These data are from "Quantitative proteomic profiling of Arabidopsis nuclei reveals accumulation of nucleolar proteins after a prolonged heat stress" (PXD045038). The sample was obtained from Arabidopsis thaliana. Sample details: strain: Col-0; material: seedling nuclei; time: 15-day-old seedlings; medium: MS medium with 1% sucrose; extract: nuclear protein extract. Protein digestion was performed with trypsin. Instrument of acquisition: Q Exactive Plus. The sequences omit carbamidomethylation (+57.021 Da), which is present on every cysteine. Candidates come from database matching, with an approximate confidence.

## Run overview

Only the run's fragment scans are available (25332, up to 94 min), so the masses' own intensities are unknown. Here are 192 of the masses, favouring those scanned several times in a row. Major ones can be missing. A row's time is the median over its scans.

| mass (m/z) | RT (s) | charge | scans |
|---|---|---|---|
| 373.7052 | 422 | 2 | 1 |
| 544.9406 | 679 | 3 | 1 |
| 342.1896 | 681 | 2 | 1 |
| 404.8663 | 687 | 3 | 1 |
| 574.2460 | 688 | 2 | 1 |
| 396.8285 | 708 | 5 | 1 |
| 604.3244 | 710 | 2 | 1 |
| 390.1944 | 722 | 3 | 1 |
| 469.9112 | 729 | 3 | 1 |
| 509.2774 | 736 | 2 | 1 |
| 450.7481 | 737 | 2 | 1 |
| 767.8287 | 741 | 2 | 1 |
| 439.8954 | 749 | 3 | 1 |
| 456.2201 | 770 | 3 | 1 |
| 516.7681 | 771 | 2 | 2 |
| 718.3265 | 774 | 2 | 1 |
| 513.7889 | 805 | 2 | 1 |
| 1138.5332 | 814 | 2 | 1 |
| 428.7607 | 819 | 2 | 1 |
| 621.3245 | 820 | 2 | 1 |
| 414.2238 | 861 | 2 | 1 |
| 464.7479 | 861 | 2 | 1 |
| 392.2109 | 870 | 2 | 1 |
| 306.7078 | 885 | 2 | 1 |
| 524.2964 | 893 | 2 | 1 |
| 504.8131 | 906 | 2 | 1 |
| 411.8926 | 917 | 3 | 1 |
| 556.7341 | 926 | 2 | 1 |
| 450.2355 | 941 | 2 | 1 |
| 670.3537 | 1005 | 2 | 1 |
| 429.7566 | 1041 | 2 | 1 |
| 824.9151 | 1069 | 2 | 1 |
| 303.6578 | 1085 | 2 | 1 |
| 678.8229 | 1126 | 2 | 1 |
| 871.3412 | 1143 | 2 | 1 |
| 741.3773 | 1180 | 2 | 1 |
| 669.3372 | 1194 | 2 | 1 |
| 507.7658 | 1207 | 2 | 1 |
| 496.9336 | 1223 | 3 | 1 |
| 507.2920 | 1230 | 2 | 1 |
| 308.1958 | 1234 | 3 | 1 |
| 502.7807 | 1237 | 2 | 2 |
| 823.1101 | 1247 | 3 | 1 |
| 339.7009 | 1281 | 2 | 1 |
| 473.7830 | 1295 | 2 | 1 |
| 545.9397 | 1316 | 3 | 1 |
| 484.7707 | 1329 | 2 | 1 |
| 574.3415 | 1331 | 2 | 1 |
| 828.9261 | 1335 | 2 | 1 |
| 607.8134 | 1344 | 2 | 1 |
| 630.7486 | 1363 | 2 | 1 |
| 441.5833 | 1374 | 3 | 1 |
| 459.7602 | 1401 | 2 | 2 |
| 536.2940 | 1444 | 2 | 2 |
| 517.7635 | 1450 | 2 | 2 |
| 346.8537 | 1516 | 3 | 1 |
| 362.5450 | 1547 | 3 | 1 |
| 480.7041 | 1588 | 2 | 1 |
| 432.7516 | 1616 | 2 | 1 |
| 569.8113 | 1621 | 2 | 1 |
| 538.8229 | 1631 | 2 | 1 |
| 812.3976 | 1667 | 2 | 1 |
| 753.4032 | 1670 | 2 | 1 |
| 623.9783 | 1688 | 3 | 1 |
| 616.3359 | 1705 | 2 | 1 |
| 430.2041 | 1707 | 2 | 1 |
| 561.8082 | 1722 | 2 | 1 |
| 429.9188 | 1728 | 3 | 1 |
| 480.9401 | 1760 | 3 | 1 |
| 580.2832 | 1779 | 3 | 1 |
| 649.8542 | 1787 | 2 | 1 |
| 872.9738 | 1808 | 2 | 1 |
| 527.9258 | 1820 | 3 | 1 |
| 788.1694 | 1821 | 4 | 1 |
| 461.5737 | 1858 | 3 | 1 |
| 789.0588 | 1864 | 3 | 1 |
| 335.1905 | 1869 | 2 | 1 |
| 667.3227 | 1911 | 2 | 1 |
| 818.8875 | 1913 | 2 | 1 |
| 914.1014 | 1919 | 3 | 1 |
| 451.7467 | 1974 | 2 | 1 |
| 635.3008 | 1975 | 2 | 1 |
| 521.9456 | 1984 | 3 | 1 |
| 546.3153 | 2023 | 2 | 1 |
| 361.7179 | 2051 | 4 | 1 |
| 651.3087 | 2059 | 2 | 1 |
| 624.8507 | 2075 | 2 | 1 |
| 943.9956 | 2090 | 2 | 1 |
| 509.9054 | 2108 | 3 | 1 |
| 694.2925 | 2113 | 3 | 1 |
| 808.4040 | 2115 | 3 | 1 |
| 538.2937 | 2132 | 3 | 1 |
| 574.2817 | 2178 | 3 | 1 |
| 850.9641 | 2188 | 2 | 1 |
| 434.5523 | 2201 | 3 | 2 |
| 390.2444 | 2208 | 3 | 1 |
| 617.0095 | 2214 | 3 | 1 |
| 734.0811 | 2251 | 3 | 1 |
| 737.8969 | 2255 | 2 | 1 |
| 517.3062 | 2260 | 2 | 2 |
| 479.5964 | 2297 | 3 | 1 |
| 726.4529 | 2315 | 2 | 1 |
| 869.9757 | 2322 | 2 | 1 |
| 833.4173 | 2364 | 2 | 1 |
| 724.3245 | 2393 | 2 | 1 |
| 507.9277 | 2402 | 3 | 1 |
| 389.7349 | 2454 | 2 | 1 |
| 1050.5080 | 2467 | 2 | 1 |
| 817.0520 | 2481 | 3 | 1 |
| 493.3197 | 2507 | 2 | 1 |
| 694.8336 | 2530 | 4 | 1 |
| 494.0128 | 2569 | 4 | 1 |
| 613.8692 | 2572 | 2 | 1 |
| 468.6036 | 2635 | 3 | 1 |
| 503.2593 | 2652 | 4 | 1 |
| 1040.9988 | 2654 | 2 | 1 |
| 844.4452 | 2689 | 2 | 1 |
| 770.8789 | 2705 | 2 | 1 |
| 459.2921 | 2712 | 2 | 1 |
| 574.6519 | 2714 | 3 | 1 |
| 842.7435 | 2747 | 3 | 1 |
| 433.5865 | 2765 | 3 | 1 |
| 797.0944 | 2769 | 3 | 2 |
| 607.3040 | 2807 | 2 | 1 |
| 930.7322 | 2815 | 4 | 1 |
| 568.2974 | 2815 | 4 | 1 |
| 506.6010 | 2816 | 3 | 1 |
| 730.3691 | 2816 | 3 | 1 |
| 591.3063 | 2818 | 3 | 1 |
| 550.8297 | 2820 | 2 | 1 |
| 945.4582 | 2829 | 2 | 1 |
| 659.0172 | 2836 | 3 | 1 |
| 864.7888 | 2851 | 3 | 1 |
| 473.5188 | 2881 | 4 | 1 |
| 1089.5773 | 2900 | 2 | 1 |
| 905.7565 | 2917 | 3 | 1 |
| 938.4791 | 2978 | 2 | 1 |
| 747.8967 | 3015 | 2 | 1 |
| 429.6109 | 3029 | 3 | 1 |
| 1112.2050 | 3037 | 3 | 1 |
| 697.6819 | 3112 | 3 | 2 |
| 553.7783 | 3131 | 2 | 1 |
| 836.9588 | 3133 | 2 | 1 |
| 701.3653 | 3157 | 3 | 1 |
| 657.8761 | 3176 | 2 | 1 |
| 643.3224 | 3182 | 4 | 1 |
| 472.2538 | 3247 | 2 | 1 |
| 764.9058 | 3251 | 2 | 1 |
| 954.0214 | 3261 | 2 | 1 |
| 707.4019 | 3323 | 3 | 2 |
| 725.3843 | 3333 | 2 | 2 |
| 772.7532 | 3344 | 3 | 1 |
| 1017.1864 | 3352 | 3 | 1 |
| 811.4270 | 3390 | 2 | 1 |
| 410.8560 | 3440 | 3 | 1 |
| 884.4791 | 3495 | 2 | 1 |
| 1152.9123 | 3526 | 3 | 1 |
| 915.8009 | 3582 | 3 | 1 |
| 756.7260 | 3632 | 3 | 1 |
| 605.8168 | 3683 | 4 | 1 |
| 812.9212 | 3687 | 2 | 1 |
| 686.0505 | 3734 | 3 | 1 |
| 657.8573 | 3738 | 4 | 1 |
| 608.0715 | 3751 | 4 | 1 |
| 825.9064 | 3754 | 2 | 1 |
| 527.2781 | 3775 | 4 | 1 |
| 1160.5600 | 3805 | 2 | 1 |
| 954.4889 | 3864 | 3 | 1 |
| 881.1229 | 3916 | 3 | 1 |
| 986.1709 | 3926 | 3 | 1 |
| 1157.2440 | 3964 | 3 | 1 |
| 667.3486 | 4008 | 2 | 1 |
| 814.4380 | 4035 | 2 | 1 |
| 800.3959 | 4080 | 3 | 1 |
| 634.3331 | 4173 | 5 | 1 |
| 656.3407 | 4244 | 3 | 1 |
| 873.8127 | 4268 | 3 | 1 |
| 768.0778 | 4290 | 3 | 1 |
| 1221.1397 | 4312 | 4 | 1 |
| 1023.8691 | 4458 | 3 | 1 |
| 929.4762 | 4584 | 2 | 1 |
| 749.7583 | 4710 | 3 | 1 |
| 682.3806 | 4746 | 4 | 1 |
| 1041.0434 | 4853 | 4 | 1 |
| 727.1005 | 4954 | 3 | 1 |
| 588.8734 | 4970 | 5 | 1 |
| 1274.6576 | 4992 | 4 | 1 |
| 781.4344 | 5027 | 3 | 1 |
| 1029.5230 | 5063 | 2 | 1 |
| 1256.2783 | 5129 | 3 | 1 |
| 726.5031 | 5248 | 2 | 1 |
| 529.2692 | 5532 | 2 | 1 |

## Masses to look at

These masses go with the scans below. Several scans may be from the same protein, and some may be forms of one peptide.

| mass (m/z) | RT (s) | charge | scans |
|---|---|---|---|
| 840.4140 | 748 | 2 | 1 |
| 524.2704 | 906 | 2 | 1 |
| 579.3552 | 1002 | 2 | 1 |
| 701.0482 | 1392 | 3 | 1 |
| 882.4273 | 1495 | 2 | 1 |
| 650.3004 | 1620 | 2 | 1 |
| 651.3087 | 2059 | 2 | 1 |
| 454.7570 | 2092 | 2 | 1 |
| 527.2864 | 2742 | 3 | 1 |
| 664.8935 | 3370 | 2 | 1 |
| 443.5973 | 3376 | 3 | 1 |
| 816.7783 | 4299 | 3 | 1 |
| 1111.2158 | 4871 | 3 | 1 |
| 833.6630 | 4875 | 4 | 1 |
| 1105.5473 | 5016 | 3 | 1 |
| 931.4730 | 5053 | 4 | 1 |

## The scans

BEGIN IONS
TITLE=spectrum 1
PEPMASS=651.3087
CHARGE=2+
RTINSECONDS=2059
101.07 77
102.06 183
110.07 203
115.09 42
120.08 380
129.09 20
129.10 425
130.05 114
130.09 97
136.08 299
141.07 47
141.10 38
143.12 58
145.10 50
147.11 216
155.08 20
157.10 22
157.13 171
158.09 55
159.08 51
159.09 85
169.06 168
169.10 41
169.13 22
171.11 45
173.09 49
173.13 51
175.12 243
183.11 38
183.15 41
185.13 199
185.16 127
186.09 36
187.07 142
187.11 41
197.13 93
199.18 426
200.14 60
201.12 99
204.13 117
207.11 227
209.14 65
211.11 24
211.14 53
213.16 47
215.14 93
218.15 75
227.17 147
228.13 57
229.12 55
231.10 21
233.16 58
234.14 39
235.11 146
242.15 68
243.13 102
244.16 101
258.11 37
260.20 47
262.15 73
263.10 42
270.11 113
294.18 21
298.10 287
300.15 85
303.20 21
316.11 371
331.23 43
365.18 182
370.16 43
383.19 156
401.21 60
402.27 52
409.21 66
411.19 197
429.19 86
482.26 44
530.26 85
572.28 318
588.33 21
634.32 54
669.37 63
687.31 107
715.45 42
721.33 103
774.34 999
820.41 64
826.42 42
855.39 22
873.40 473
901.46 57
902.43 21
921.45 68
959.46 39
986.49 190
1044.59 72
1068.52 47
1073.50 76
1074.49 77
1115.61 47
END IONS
Labelled peaks: 175.12 y(1), 262.15 y(2), 409.21 y(3), 572.28 y(4), 687.31 y(5), 774.34 y(6), 873.40 y(7), 986.49 y(8), 187.07 b(2), 316.11 b(3), 429.19 b(4), 158.09 y(1)-NH3, 855.39 y(7)-H2O, 169.06 b(2)-H2O, 298.10 b(3)-H2O, 411.19 b(4)-H2O, 102.06 a(1), 159.08 a(2), 401.21 a(4), 169.10 int VS-H2O, 185.16 int LV-CO, 187.11 int VS, 213.16 int LV, 120.08 F immonium, 136.08 Y immonium
Top hit: EGELVSDYFSR [secure, 99%]
Protein: Copia-type polyprotein (T20K12.230, Q9M2D1)
Probable second peptide in the scan: SFFTVSGEVDSK/2 at m/z 651.82, with 147.11 y(1), 234.14 y(2), 235.11 b(2), 721.33 y(7), 820.41 y(8), 921.45 y(9), 1068.52 y(10)

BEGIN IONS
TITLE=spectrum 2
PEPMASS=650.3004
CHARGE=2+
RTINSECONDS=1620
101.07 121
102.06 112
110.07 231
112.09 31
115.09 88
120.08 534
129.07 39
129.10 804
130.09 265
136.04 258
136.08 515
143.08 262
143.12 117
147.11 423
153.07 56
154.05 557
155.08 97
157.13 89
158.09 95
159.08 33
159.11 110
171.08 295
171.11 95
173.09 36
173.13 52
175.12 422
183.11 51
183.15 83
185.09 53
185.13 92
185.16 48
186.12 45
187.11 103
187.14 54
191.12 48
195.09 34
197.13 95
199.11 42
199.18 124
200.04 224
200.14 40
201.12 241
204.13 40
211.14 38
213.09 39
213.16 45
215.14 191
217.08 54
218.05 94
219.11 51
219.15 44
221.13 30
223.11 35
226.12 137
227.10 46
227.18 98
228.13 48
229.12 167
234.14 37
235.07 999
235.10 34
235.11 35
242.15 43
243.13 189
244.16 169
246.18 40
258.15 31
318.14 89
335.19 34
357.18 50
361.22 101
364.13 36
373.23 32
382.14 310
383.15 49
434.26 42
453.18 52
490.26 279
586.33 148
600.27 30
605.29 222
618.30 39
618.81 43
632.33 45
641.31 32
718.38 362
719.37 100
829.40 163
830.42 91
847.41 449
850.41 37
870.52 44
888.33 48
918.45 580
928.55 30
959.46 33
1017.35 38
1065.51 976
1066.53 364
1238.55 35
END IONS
Labelled peaks: 175.12 y(1), 361.22 y(3), 490.26 y(4), 605.29 y(5), 718.38 y(6), 847.41 y(7), 918.45 y(8), 1065.51 y(9), 235.07 b(2), 382.14 b(3), 453.18 b(4), 158.09 y(1)-NH3, 829.40 y(7)-H2O, 171.08 b(2)-CH4SO, 318.14 b(3)-CH4SO, 364.13 b(3)-H2O, 618.30 prec-CH4SO 2+, 641.31 prec-H2O 2+, 102.06 E immonium, 112.09 R-NH3 immonium, 120.08 F immonium
Top hit: SM[Oxidation]FAELDESVR [secure, 99%]
Protein: Copia-type polyprotein (T20K12.230, Q9M2D1)

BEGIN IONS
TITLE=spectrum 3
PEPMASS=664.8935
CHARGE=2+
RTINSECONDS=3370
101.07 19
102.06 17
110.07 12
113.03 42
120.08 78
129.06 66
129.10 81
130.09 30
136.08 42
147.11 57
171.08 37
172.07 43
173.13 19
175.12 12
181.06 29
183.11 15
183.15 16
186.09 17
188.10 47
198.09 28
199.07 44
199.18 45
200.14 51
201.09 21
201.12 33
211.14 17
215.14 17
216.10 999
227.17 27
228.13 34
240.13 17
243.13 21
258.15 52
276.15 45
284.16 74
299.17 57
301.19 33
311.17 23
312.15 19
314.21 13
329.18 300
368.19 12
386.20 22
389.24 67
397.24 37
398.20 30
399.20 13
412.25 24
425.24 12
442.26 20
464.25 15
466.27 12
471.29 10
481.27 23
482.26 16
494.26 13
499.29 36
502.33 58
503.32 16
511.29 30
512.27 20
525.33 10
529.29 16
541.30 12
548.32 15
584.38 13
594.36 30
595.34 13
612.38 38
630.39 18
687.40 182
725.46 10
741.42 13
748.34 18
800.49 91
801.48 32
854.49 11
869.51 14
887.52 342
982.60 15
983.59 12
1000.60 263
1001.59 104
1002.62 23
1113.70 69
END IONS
Labelled peaks: 147.11 y(1), 276.15 y(2), 389.24 y(3), 502.33 y(4), 630.39 y(5), 687.40 y(6), 800.49 y(7), 887.52 y(8), 1000.60 y(9), 1113.70 y(10), 216.10 b(2), 329.18 b(3), 442.26 b(4), 529.29 b(5), 129.10 y(1)-H2O, 130.09 y(1)-NH3, 258.15 y(2)-H2O, 612.38 y(5)-H2O, 869.51 y(8)-H2O, 982.60 y(9)-H2O, 983.59 y(9)-NH3, 198.09 b(2)-H2O, 199.07 b(2)-NH3, 311.17 b(3)-H2O, 312.15 b(3)-NH3, 425.24 b(4)-NH3, 511.29 b(5)-H2O, 512.27 b(5)-NH3, 188.10 a(2), 301.19 a(3), 173.13 int LS-CO, 183.11 int LS-H2O, 186.09 int GQ, 200.14 int NI-CO, 201.12 int LS, 215.14 int LE-CO, 228.13 int NI, 243.13 int LE, 299.17 int LGQ, 314.21 int ILS, 386.20 int SLGQ, 412.25 int LGQL, 101.07 Q immonium, 102.06 E immonium
Top hit: TNILSLGQLLEK [secure, 99%]
Protein: Copia-type polyprotein (T20K12.230, Q9M2D1)

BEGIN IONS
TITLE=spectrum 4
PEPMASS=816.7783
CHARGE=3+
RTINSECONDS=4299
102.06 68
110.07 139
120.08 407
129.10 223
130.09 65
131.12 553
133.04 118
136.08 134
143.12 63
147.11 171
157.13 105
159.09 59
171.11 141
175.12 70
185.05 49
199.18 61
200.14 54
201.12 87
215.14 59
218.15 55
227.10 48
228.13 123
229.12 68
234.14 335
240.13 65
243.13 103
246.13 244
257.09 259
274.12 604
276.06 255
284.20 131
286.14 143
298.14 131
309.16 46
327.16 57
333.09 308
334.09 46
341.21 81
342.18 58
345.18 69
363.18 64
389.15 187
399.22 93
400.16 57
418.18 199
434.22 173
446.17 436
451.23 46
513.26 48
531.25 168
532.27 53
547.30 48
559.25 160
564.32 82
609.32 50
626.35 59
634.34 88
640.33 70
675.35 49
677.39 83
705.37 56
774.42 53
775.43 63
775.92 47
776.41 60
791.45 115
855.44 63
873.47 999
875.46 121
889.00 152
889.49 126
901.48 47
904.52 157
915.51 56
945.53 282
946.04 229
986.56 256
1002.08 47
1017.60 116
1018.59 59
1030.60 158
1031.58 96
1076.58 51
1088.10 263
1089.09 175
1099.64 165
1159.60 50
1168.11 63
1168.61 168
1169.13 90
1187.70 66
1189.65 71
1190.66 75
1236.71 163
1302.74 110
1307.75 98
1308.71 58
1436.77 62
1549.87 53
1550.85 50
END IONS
Labelled peaks: 147.11 y(1), 234.14 y(2), 363.18 y(3), 434.22 y(4), 547.30 y(5), 634.34 y(6), 705.37 y(7), 776.41 y(8), 873.47 y(9), 986.56 y(10), 1099.64 y(11), 1236.71 y(12), 1307.75 y(13), 1436.77 y(14), 1549.87 y(15), 775.43 y(15) 2+, 889.00 y(17) 2+, 945.53 y(18) 2+, 1002.08 y(19) 2+, 1030.60 y(20) 2+, 1088.10 y(21) 2+, 1168.11 y(22) 2+, 274.12 b(2), 389.15 b(3), 446.17 b(4), 559.25 b(5), 675.35 b(12) 2+, 129.10 y(1)-H2O, 130.09 y(1)-NH3, 345.18 y(3)-H2O, 309.16 y(6)-NH3 2+, 1159.60 y(22)-NH3 2+, 246.13 a(2), 418.18 a(4), 143.12 int GI-CO, 171.11 int GI, 200.14 int LN-CO, 201.12 int SL, 215.14 int LE-CO, 228.13 int LN, 240.13 int PAA, 243.13 int LE, 276.06 int CD, 284.20 int GIL, 286.14 int DGI, 327.16 int PAAS, 333.09 int CDG, 341.21 int ILN, 399.22 int DGIL, 451.23 int LEAH, 102.06 E immonium, 110.07 H immonium, 133.04 C(cam) immonium, 1168.61 y(22) 2+ isotope
Top hit: ICDGILNLLEAHLIPAASLAESK [secure, 99%]
Protein: 14-3-3-like protein GF14 upsilon (GRF5, P42645)

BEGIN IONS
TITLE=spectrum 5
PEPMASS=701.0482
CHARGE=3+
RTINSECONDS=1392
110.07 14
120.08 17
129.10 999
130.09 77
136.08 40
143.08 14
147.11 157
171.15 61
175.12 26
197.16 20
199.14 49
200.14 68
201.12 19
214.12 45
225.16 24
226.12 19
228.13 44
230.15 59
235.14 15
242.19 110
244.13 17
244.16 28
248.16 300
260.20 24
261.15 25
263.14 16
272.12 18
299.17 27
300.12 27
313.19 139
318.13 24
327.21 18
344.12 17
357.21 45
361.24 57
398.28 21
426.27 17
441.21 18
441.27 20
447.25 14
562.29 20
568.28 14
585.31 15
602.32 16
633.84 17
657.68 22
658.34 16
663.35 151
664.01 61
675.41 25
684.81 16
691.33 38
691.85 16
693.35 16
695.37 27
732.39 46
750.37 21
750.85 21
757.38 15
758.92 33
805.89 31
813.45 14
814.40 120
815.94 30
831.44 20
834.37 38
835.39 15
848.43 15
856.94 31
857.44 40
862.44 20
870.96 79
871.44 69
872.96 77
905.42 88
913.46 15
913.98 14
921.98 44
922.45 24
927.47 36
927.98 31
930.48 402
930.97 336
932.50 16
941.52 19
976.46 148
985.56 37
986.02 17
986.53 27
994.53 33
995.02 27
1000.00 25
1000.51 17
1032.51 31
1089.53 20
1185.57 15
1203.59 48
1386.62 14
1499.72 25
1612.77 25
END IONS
Labelled peaks: 147.11 y(1), 248.16 y(2), 361.24 y(3), 675.41 y(6), 932.50 y(8), 602.32 y(10) 2+, 758.92 y(13) 2+, 815.94 y(14) 2+, 872.96 y(15) 2+, 930.48 y(16) 2+, 994.53 y(17) 2+, 663.35 y(17) 3+, 242.19 b(2), 357.21 b(3), 585.31 b(5), 757.38 b(13) 2+, 814.40 b(14) 2+, 870.96 b(15) 2+, 129.10 y(1)-H2O, 130.09 y(1)-NH3, 230.15 y(2)-H2O, 921.98 y(16)-NH3 2+, 986.02 y(17)-NH3 2+, 225.16 b(2)-NH3, 568.28 b(5)-NH3, 805.89 b(14)-NH3 2+, 862.44 b(15)-NH3 2+, 695.37 prec-NH3 3+, 344.12 int DNN, 986.53 y(17)-NH3 2+ isotope
Top hit: LKDNNLSIRDQESNLITK [secure, 99%]
Protein: Copia-type polyprotein (T20K12.230, Q9M2D1)

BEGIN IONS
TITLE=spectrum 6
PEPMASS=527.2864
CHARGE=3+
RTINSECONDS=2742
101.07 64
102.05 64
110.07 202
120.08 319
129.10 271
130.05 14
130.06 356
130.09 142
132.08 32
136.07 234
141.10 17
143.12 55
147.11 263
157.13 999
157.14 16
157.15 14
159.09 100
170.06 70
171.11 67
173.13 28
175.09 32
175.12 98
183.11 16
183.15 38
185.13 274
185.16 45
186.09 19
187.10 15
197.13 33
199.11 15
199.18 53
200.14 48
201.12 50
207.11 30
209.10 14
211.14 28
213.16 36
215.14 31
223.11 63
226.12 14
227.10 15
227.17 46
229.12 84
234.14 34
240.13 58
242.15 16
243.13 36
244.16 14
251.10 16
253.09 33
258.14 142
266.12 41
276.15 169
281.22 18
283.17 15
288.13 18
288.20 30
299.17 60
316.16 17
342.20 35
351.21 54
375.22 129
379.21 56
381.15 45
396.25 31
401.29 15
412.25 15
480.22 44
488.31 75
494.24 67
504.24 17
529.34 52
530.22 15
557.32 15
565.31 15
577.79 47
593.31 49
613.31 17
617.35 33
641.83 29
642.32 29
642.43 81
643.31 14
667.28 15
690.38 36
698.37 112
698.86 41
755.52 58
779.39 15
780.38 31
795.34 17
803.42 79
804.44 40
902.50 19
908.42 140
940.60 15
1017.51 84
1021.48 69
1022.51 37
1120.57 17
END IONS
Labelled peaks: 147.11 y(1), 276.15 y(2), 375.22 y(3), 488.31 y(4), 617.35 y(5), 803.42 y(6), 902.50 y(7), 1017.51 y(8), 577.79 y(9) 2+, 613.31 y(10) 2+, 641.83 y(11) 2+, 698.37 y(12) 2+, 185.13 b(2), 129.10 y(1)-H2O, 130.09 y(1)-NH3, 258.14 y(2)-H2O, 157.13 a(2), 143.12 int LG-CO, 171.11 int LG, 185.16 int IV-CO, 199.18 int IL-CO, 201.12 int VE-CO, 209.10 int AH, 213.16 int IV, 215.14 int EI-CO, 227.17 int IL, 229.12 int VE, 242.15 int LGA, 243.13 int EI, 253.09 int HD, 266.12 int GAH, 342.20 int EIV, 379.21 int LGAH, 381.15 int GAHD, 530.22 int DVWE, 102.05 E immonium, 110.07 H immonium, 159.09 W immonium
Top hit: AILGAHDVWEIVEK [secure, 99%]
Protein: Copia-type polyprotein (T20K12.230, Q9M2D1)

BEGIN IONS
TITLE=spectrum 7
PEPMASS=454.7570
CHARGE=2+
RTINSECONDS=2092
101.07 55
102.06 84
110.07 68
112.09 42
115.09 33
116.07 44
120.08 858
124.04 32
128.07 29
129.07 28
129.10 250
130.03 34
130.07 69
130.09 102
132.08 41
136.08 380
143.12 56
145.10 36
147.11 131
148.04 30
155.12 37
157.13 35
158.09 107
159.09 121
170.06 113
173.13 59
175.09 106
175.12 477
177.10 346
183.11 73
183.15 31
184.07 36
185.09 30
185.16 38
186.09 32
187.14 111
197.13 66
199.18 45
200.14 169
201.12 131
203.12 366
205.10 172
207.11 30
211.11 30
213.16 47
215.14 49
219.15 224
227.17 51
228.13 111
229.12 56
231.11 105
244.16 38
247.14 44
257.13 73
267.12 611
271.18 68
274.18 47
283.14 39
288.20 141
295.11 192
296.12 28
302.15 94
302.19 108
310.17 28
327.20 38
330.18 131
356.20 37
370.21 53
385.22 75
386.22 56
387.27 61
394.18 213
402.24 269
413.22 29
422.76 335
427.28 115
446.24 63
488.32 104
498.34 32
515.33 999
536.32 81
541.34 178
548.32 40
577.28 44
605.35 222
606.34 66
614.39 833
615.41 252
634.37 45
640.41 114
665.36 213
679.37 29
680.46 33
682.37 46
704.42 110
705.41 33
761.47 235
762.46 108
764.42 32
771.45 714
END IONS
Labelled peaks: 175.12 y(1), 288.20 y(2), 402.24 y(3), 515.33 y(4), 614.39 y(5), 761.47 y(6), 295.11 b(2), 394.18 b(3), 158.09 y(1)-NH3, 271.18 y(2)-NH3, 385.22 y(3)-NH3, 231.11 b(2)-CH4SO, 330.18 b(3)-CH4SO, 267.12 a(2), 422.76 prec-CH4SO 2+, 446.24 prec-NH3 2+, 327.20 int VLN, 112.09 R-NH3 immonium, 120.08 F immonium
Top hit: M[Oxidation]FVLNIR [secure, 99%]
Protein: Copia-type polyprotein (T20K12.230, Q9M2D1)

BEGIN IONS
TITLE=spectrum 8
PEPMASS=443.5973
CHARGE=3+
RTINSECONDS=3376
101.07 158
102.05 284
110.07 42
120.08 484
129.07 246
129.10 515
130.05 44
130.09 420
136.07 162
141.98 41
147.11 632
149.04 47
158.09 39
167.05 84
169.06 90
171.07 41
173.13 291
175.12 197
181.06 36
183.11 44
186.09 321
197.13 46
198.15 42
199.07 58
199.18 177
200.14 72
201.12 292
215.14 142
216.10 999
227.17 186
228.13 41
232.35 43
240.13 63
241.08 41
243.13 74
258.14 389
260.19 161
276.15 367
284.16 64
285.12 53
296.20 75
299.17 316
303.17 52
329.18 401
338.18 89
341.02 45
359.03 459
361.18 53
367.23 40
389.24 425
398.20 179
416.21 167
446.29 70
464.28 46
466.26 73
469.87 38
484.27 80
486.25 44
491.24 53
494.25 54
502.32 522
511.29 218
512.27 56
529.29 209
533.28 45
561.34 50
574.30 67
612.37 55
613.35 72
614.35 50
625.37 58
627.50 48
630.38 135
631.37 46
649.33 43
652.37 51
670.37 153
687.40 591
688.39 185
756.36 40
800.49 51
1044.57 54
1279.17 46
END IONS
The same neutral mass as scan 3, in a different charge state and at about the same time. Shared peaks include scan 3's b(5), y(1), y(2), y(3), y(4), y(5), y(6) and y(7).
Labelled peaks: 147.11 y(1), 276.15 y(2), 389.24 y(3), 502.32 y(4), 630.38 y(5), 687.40 y(6), 800.49 y(7), 216.10 b(2), 329.18 b(3), 529.29 b(5), 129.10 y(1)-H2O, 130.09 y(1)-NH3, 258.14 y(2)-H2O, 612.37 y(5)-H2O, 613.35 y(5)-NH3, 670.37 y(6)-NH3, 199.07 b(2)-NH3, 511.29 b(5)-H2O, 512.27 b(5)-NH3, 158.09 int GQ-CO, 173.13 int LS-CO, 183.11 int LS-H2O, 186.09 int GQ, 199.18 int IL-CO, 200.14 int NI-CO, 201.12 int LS, 215.14 int LE-CO, 227.17 int IL, 228.13 int NI, 243.13 int LE, 299.17 int LGQ, 101.07 Q immonium, 102.05 E immonium
Top hit: TNILSLGQLLEK [probable, 95%]; else TNISLLGQLLEK [outside chance, 5%]
Protein: Copia-type polyprotein (T20K12.230, Q9M2D1)

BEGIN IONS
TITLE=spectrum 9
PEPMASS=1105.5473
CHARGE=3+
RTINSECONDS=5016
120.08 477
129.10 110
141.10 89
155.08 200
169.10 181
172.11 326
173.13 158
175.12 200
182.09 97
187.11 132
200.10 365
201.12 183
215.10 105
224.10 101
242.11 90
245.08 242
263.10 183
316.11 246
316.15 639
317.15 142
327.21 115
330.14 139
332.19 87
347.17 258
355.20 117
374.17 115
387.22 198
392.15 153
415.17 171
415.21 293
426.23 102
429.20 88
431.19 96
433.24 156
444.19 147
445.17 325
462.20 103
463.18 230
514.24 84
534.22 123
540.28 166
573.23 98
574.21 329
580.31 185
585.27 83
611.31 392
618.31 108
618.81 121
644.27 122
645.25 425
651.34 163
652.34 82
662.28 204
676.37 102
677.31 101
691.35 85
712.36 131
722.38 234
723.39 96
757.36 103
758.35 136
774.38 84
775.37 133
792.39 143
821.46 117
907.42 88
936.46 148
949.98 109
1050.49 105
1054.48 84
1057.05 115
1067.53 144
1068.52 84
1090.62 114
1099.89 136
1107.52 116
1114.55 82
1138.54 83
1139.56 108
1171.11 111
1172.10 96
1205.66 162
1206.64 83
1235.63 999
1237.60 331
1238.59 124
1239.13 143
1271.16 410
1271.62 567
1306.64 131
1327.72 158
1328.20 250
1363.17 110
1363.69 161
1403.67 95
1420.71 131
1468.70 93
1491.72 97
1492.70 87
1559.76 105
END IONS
Labelled peaks: 175.12 y(1), 676.37 y(5), 1090.62 y(9), 1205.66 y(10), 949.98 y(16) 2+, 1057.05 y(18) 2+, 1114.55 y(19) 2+, 1171.11 y(20) 2+, 1235.63 y(21) 2+, 330.14 b(3), 445.17 b(4), 574.21 b(5), 645.25 b(6), 758.35 b(7), 155.08 a(2), 316.11 int DEA, 392.15 int FDE, 120.08 F immonium
Top hit: [Gln->pyro-Glu]-QAFDEAISELDTLGEESYKDSTLIM[Oxidation]QLLR [probable, 90%]
Protein: 14-3-3-like protein GF14 upsilon (GRF5, P42645) (or a close relative)

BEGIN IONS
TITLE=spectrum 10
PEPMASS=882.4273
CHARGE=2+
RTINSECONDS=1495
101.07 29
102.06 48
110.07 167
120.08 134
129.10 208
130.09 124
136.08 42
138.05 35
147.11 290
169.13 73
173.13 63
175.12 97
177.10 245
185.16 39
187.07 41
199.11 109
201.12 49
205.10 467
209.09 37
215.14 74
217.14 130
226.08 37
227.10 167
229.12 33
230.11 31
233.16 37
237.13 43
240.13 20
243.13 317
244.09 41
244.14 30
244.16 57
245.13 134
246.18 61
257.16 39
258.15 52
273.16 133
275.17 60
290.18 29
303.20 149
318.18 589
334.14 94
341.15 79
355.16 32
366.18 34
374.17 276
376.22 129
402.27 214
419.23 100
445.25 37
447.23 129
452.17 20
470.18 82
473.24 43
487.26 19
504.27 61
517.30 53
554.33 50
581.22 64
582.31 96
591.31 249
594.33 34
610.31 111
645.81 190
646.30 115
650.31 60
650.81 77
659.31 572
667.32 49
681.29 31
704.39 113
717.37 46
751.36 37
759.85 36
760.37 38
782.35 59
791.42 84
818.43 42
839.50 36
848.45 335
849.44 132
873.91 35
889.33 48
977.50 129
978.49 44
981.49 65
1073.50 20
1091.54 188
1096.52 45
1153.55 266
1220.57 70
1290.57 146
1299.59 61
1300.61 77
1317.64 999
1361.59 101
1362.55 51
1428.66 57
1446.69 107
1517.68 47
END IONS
Labelled peaks: 147.11 y(1), 275.17 y(2), 376.22 y(3), 504.27 y(4), 591.31 y(5), 704.39 y(6), 791.42 y(7), 848.45 y(8), 977.50 y(9), 1091.54 y(10), 1220.57 y(11), 1317.64 y(12), 659.31 y(12) 2+, 1446.69 y(13), 205.10 b(2), 318.18 b(3), 447.23 b(4), 129.10 y(1)-H2O, 130.09 y(1)-NH3, 257.16 y(2)-H2O, 258.15 y(2)-NH3, 487.26 y(4)-NH3, 1073.50 y(10)-H2O, 1300.61 y(12)-NH3, 650.31 y(12)-H2O 2+, 650.81 y(12)-NH3 2+, 1428.66 y(13)-H2O, 177.10 a(2), 290.18 a(3), 419.23 a(4), 873.91 prec-NH3 2+, 173.13 int SL-CO, 187.07 int EG, 199.11 int EP-CO, 201.12 int SL, 209.09 int EP-H2O, 226.08 int EN-H2O, 227.10 int EP, 230.11 int QT, 244.09 int EN, 341.15 int PEN, 101.07 Q immonium, 102.06 E immonium, 120.08 F immonium
Top hit: GFIEPENEGSLSQTQK [secure, 99%]
Protein: Copia-type polyprotein (T20K12.230, Q9M2D1)

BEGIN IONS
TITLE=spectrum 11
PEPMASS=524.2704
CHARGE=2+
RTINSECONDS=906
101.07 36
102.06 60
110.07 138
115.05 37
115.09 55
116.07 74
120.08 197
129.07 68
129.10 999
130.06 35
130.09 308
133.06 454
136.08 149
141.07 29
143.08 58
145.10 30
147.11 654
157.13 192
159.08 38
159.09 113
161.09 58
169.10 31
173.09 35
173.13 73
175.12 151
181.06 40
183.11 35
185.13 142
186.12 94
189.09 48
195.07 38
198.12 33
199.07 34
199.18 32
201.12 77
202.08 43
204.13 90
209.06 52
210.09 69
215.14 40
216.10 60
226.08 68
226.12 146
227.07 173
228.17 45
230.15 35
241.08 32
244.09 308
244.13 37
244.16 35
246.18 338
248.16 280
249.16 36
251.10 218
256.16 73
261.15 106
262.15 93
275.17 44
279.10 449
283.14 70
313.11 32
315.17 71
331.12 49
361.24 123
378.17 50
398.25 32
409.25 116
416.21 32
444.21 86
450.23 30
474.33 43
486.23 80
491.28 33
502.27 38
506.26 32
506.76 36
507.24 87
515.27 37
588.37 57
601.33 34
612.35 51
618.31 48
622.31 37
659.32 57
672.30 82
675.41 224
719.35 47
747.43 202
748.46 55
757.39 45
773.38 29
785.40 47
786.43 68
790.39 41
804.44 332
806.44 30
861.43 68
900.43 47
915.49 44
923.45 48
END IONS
Relative to scan 5, the neutral mass is about 1053.60 Da lighter. Shared peaks include scan 5's y(1), y(2), y(3) and y(6).
Labelled peaks: 147.11 y(1), 248.16 y(2), 361.24 y(3), 474.33 y(4), 588.37 y(5), 675.41 y(6), 804.44 y(7), 244.09 b(2), 129.10 y(1)-H2O, 130.09 y(1)-NH3, 230.15 y(2)-H2O, 786.43 y(7)-H2O, 915.49 y(8)-NH3, 226.08 b(2)-H2O, 227.07 b(2)-NH3, 216.10 a(2), 313.11 int ESN-H2O, 331.12 int ESN, 444.21 int ESNL, 101.07 Q immonium, 102.06 E immonium
Top hit: DQESNLITK [secure, 99%]
Protein: Copia-type polyprotein (T20K12.230, Q9M2D1)

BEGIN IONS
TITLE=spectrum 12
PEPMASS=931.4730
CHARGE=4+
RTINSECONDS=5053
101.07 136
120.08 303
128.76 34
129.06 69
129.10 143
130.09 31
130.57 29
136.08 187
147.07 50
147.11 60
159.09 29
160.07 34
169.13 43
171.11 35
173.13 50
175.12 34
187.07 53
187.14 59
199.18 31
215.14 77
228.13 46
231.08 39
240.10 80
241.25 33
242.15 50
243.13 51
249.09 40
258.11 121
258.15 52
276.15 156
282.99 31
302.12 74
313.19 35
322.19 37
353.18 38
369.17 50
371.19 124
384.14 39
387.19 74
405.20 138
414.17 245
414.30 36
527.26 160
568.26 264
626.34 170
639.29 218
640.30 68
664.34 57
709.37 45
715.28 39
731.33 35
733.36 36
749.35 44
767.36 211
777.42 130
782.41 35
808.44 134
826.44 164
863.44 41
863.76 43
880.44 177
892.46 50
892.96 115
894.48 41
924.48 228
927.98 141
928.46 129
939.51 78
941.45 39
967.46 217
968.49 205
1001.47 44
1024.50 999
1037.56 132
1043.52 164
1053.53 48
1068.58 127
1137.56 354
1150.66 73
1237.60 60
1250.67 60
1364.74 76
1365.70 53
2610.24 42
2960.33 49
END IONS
Labelled peaks: 147.11 y(1), 276.15 y(2), 405.20 y(3), 568.26 y(4), 639.29 y(5), 767.36 y(6), 880.44 y(7), 967.46 y(8), 1024.50 y(9), 1137.56 y(10), 1250.67 y(11), 414.17 b(3), 527.26 b(4), 626.34 b(5), 826.44 b(7), 1068.58 b(9), 892.46 b(15) 2+, 927.98 b(16) 2+, 129.10 y(1)-H2O, 130.09 y(1)-NH3, 258.15 y(2)-H2O, 387.19 y(3)-H2O, 749.35 y(6)-H2O, 709.37 b(6)-H2O, 808.44 b(7)-H2O, 1043.52 b(18)-NH3 2+, 171.11 int LG, 187.14 int TI-CO, 215.14 int TI, 231.08 int M[Oxidation]T-H2O, 240.10 int EQ-H2O, 243.13 int IE, 249.09 int M[Oxidation]T, 258.11 int EQ, 313.19 int LQA, 371.19 int IEQ, 101.07 Q immonium, 120.08 F immonium, 136.08 Y immonium
Top hit: FEHIVTVIEETKDLEAM[Oxidation]TIEQLLGSLQAYEEK [secure, 99%]
Protein: Copia-type polyprotein (T20K12.230, Q9M2D1)

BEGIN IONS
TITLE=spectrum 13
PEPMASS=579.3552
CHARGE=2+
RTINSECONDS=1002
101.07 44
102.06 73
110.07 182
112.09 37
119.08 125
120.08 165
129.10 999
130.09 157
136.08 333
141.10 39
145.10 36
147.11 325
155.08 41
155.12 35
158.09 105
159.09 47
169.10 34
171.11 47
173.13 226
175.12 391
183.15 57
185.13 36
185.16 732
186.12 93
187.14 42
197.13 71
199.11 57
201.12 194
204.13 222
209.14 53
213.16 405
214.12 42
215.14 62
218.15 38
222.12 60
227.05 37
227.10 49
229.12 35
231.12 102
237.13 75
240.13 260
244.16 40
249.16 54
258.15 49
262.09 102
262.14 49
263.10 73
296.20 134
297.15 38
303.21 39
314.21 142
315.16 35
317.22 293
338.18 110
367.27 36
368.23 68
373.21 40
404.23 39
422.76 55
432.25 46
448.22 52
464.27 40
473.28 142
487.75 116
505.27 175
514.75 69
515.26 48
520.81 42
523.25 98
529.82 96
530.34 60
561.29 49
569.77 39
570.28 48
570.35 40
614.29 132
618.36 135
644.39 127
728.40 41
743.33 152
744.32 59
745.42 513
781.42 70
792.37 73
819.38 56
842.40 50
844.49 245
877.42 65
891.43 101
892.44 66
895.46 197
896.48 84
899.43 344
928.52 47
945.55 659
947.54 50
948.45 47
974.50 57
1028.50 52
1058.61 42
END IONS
Labelled peaks: 175.12 y(1), 303.21 y(2), 530.34 y(4), 644.39 y(5), 745.42 y(6), 373.21 y(6) 2+, 844.49 y(7), 422.76 y(7) 2+, 945.55 y(8), 473.28 y(8) 2+, 1058.61 y(9), 529.82 y(9) 2+, 213.16 b(2), 314.21 b(3), 158.09 y(1)-NH3, 728.40 y(6)-NH3, 928.52 y(8)-NH3, 464.27 y(8)-H2O 2+, 520.81 y(9)-H2O 2+, 296.20 b(3)-H2O, 185.16 a(2), 570.35 prec-H2O 2+, 112.09 R-NH3 immonium
Top hit: VLTVTNNLKR [secure, 99%]
Protein: Copia-type polyprotein (T20K12.230, Q9M2D1)

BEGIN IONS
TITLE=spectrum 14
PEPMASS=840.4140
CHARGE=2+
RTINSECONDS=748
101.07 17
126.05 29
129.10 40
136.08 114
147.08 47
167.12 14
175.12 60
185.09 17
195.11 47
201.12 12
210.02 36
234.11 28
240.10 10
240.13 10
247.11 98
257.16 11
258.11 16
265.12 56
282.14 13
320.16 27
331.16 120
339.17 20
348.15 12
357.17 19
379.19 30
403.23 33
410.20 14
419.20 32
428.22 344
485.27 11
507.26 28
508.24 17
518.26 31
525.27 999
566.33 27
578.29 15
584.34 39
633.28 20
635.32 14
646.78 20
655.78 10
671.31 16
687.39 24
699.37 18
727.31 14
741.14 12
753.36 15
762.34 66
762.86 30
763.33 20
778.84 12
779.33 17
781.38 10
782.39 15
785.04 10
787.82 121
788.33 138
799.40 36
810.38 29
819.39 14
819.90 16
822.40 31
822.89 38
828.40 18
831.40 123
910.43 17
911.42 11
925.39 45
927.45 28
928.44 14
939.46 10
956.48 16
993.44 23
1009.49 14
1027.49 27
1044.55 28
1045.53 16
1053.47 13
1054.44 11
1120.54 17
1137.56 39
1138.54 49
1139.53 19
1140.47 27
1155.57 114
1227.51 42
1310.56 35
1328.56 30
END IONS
Labelled peaks: 147.08 y(1), 234.11 y(2), 331.16 y(3), 428.22 y(4), 525.27 y(5), 357.17 b(3), 485.27 b(4), 584.34 b(5), 699.37 b(6), 828.40 b(7), 956.48 b(8), 1027.49 b(9), 1155.57 b(10), 578.29 b(10) 2+, 410.20 y(4)-H2O, 507.26 y(5)-H2O, 508.24 y(5)-NH3, 635.32 y(6)-H2O, 339.17 b(3)-H2O, 566.33 b(5)-H2O, 810.38 b(7)-H2O, 939.46 b(8)-NH3, 1009.49 b(9)-H2O, 1137.56 b(10)-H2O, 1138.54 b(10)-NH3, 201.12 a(2), 831.40 prec-H2O 2+, 167.12 int PP-CO, 185.09 int PS, 195.11 int PP, 240.10 int EQ-H2O, 257.16 int QK, 258.11 int EQ, 282.14 int PPS, 379.19 int PPPS, 101.07 Q immonium
Top hit: EVQKVDEQAQPPPSQ [secure, 98%]
Protein: 14-3-3-like protein GF14 upsilon (GRF5, P42645)

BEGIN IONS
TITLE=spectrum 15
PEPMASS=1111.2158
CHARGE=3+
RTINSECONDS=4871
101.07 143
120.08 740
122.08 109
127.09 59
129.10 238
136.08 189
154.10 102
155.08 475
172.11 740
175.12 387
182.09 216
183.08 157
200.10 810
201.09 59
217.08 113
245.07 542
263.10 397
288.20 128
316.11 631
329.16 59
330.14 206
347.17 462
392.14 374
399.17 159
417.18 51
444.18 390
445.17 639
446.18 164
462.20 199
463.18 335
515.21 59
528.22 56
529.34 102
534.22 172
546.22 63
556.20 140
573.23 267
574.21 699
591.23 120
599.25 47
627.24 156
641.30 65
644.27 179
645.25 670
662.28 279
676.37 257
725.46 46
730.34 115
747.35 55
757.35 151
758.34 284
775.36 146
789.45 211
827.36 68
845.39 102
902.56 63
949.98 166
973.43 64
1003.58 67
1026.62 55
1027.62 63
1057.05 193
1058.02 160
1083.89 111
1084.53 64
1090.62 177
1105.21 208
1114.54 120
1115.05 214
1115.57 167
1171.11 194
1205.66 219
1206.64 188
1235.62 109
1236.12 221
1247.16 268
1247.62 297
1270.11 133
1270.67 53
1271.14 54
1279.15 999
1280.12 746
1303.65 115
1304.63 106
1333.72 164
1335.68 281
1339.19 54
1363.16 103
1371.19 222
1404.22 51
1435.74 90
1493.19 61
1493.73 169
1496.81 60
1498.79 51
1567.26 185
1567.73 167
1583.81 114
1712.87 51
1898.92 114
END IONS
Relative to scan 9, the neutral mass is about 17.01 Da heavier. The peaks in common include scan 9's y(5), y(9), y(10), y(16) 2+, y(18) 2+, y(19) 2+, y(20) 2+ and y(21) 2+. Moved by the same mass: scan 9's b(7) to 775.36.
Labelled peaks: 175.12 y(1), 288.20 y(2), 529.34 y(4), 676.37 y(5), 789.45 y(6), 902.56 y(7), 1003.58 y(8), 1090.62 y(9), 1205.66 y(10), 1496.81 y(12), 1712.87 y(14), 1898.92 y(16), 949.98 y(16) 2+, 1057.05 y(18) 2+, 1114.54 y(19) 2+, 1171.11 y(20) 2+, 1235.62 y(21) 2+, 1279.15 y(22) 2+, 1335.68 y(23) 2+, 1371.19 y(24) 2+, 1435.74 y(25) 2+, 200.10 b(2), 347.17 b(3), 462.20 b(4), 591.23 b(5), 662.28 b(6), 775.36 b(7), 725.46 y(6)-CH4SO, 1270.11 y(22)-H2O 2+, 1339.19 y(24)-CH4SO 2+, 182.09 b(2)-H2O, 183.08 b(2)-NH3, 329.16 b(3)-H2O, 444.18 b(4)-H2O, 445.17 b(4)-NH3, 573.23 b(5)-H2O, 574.21 b(5)-NH3, 644.27 b(6)-H2O, 645.25 b(6)-NH3, 757.35 b(7)-H2O, 758.34 b(7)-NH3, 973.43 b(9)-H2O, 101.07 a(1), 172.11 a(2), 1105.21 prec-H2O 3+, 201.09 int EA, 217.08 int SE, 245.07 int DE, 263.10 int FD, 316.11 int DEA, 392.14 int FDE, 463.18 int AFDE, 120.08 F immonium, 136.08 Y immonium, 1115.05 y(19) 2+ isotope, 1236.12 y(21) 2+ isotope
Top hit: QAFDEAISELDTLGEESYKDSTLIM[Oxidation]QLLR [secure, 99%]
Protein: 14-3-3-like protein GF14 upsilon (GRF5, P42645) (or a close relative)

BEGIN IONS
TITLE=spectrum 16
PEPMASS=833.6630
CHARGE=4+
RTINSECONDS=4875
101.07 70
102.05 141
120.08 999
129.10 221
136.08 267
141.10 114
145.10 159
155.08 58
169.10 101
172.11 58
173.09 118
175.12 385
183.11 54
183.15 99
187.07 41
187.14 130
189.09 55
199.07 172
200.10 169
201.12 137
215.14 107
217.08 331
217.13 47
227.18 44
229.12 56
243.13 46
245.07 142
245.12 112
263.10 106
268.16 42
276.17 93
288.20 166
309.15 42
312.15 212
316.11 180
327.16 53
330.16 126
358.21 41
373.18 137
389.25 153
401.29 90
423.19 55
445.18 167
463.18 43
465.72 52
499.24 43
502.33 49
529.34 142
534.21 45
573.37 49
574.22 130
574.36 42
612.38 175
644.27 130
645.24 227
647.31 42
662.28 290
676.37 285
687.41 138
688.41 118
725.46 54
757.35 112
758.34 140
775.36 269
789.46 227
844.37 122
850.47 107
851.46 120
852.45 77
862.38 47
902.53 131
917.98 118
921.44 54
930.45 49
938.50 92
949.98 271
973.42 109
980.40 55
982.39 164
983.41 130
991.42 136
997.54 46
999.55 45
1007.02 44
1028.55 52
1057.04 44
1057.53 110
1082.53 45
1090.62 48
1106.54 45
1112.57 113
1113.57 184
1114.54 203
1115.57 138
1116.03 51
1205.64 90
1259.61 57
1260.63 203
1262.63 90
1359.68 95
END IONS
The same neutral mass as scan 15, in a different charge state and at about the same time. The peaks in common include that scan's y(4), y(5), y(6), y(9), y(10), y(16) 2+, y(18) 2+ and y(19) 2+.
Labelled peaks: 175.12 y(1), 288.20 y(2), 401.29 y(3), 529.34 y(4), 676.37 y(5), 789.46 y(6), 1090.62 y(9), 1205.64 y(10), 949.98 y(16) 2+, 1057.04 y(18) 2+, 1114.54 y(19) 2+, 200.10 b(2), 662.28 b(6), 775.36 b(7), 862.38 b(8), 917.98 y(16)-CH4SO 2+, 445.18 b(4)-NH3, 574.22 b(5)-NH3, 644.27 b(6)-H2O, 645.24 b(6)-NH3, 757.35 b(7)-H2O, 758.34 b(7)-NH3, 973.42 b(9)-H2O, 101.07 a(1), 172.11 a(2), 183.11 int IS-H2O, 187.07 int GE, 187.14 int TL-CO, 189.09 int ST, 199.07 int SE-H2O, 201.12 int IS, 215.14 int TL, 217.08 int SE, 227.18 int LI, 229.12 int LD, 243.13 int EL, 245.07 int DE, 263.10 int FD, 312.15 int ISE-H2O, 316.11 int DEA, 330.16 int ISE, 463.18 int AFDE, 102.05 E immonium, 120.08 F immonium, 136.08 Y immonium
Top hit: QAFDEAISELDTLGEESYKDSTLIM[Oxidation]QLLR [secure, 99%]
Protein: 14-3-3-like protein GF14 upsilon (GRF5, P42645) (or a close relative)

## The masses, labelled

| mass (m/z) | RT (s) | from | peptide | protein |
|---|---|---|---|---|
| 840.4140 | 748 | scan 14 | EVQKVDEQAQPPPSQ | GRF5 |
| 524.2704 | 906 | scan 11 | DQESNLITK | T20K12.230 |
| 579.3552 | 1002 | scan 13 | VLTVTNNLKR | T20K12.230 |
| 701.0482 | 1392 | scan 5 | LKDNNLSIRDQESNLITK | T20K12.230 |
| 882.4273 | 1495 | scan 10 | GFIEPENEGSLSQTQK | T20K12.230 |
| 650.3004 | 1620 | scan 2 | SM[Oxidation]FAELDESVR | T20K12.230 |
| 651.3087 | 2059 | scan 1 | EGELVSDYFSR | T20K12.230 |
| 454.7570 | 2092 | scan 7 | M[Oxidation]FVLNIR | T20K12.230 |
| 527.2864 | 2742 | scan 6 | AILGAHDVWEIVEK | T20K12.230 |
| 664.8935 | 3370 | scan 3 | TNILSLGQLLEK | T20K12.230 |
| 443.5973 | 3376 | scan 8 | TNILSLGQLLEK | T20K12.230 |
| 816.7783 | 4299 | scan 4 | ICDGILNLLEAHLIPAASLAESK | GRF5 |
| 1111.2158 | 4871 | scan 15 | QAFDEAISELDTLGEESYKDSTLIM[Oxidation]QLLR | GRF5 (or a close relative) |
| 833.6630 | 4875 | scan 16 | QAFDEAISELDTLGEESYKDSTLIM[Oxidation]QLLR | GRF5 (or a close relative) |
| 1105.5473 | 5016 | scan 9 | [Gln->pyro-Glu]-QAFDEAISELDTLGEESYKDSTLIM[Oxidation]QLLR | GRF5 (or a close relative) |
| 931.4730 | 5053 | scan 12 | FEHIVTVIEETKDLEAM[Oxidation]TIEQLLGSLQAYEEK | T20K12.230 |

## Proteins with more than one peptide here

- Scans 1, 2, 3, 5, 6, 7, 8, 10, 11, 12 and 13: 10 peptides of Copia-type polyprotein (T20K12.230, Q9M2D1). These scans cover residues 27-56, 127-147, 169-200, 350-360, 402-413, 419-436 and 444-450 of its 1352 residues.
- Scans 4, 9, 14, 15 and 16: 3 peptides of 14-3-3-like protein GF14 upsilon (GRF5, P42645). These scans cover residues 101-123, 202-230 and 254-268 of its 268 residues. 1 of the peptides could also come from a close relative.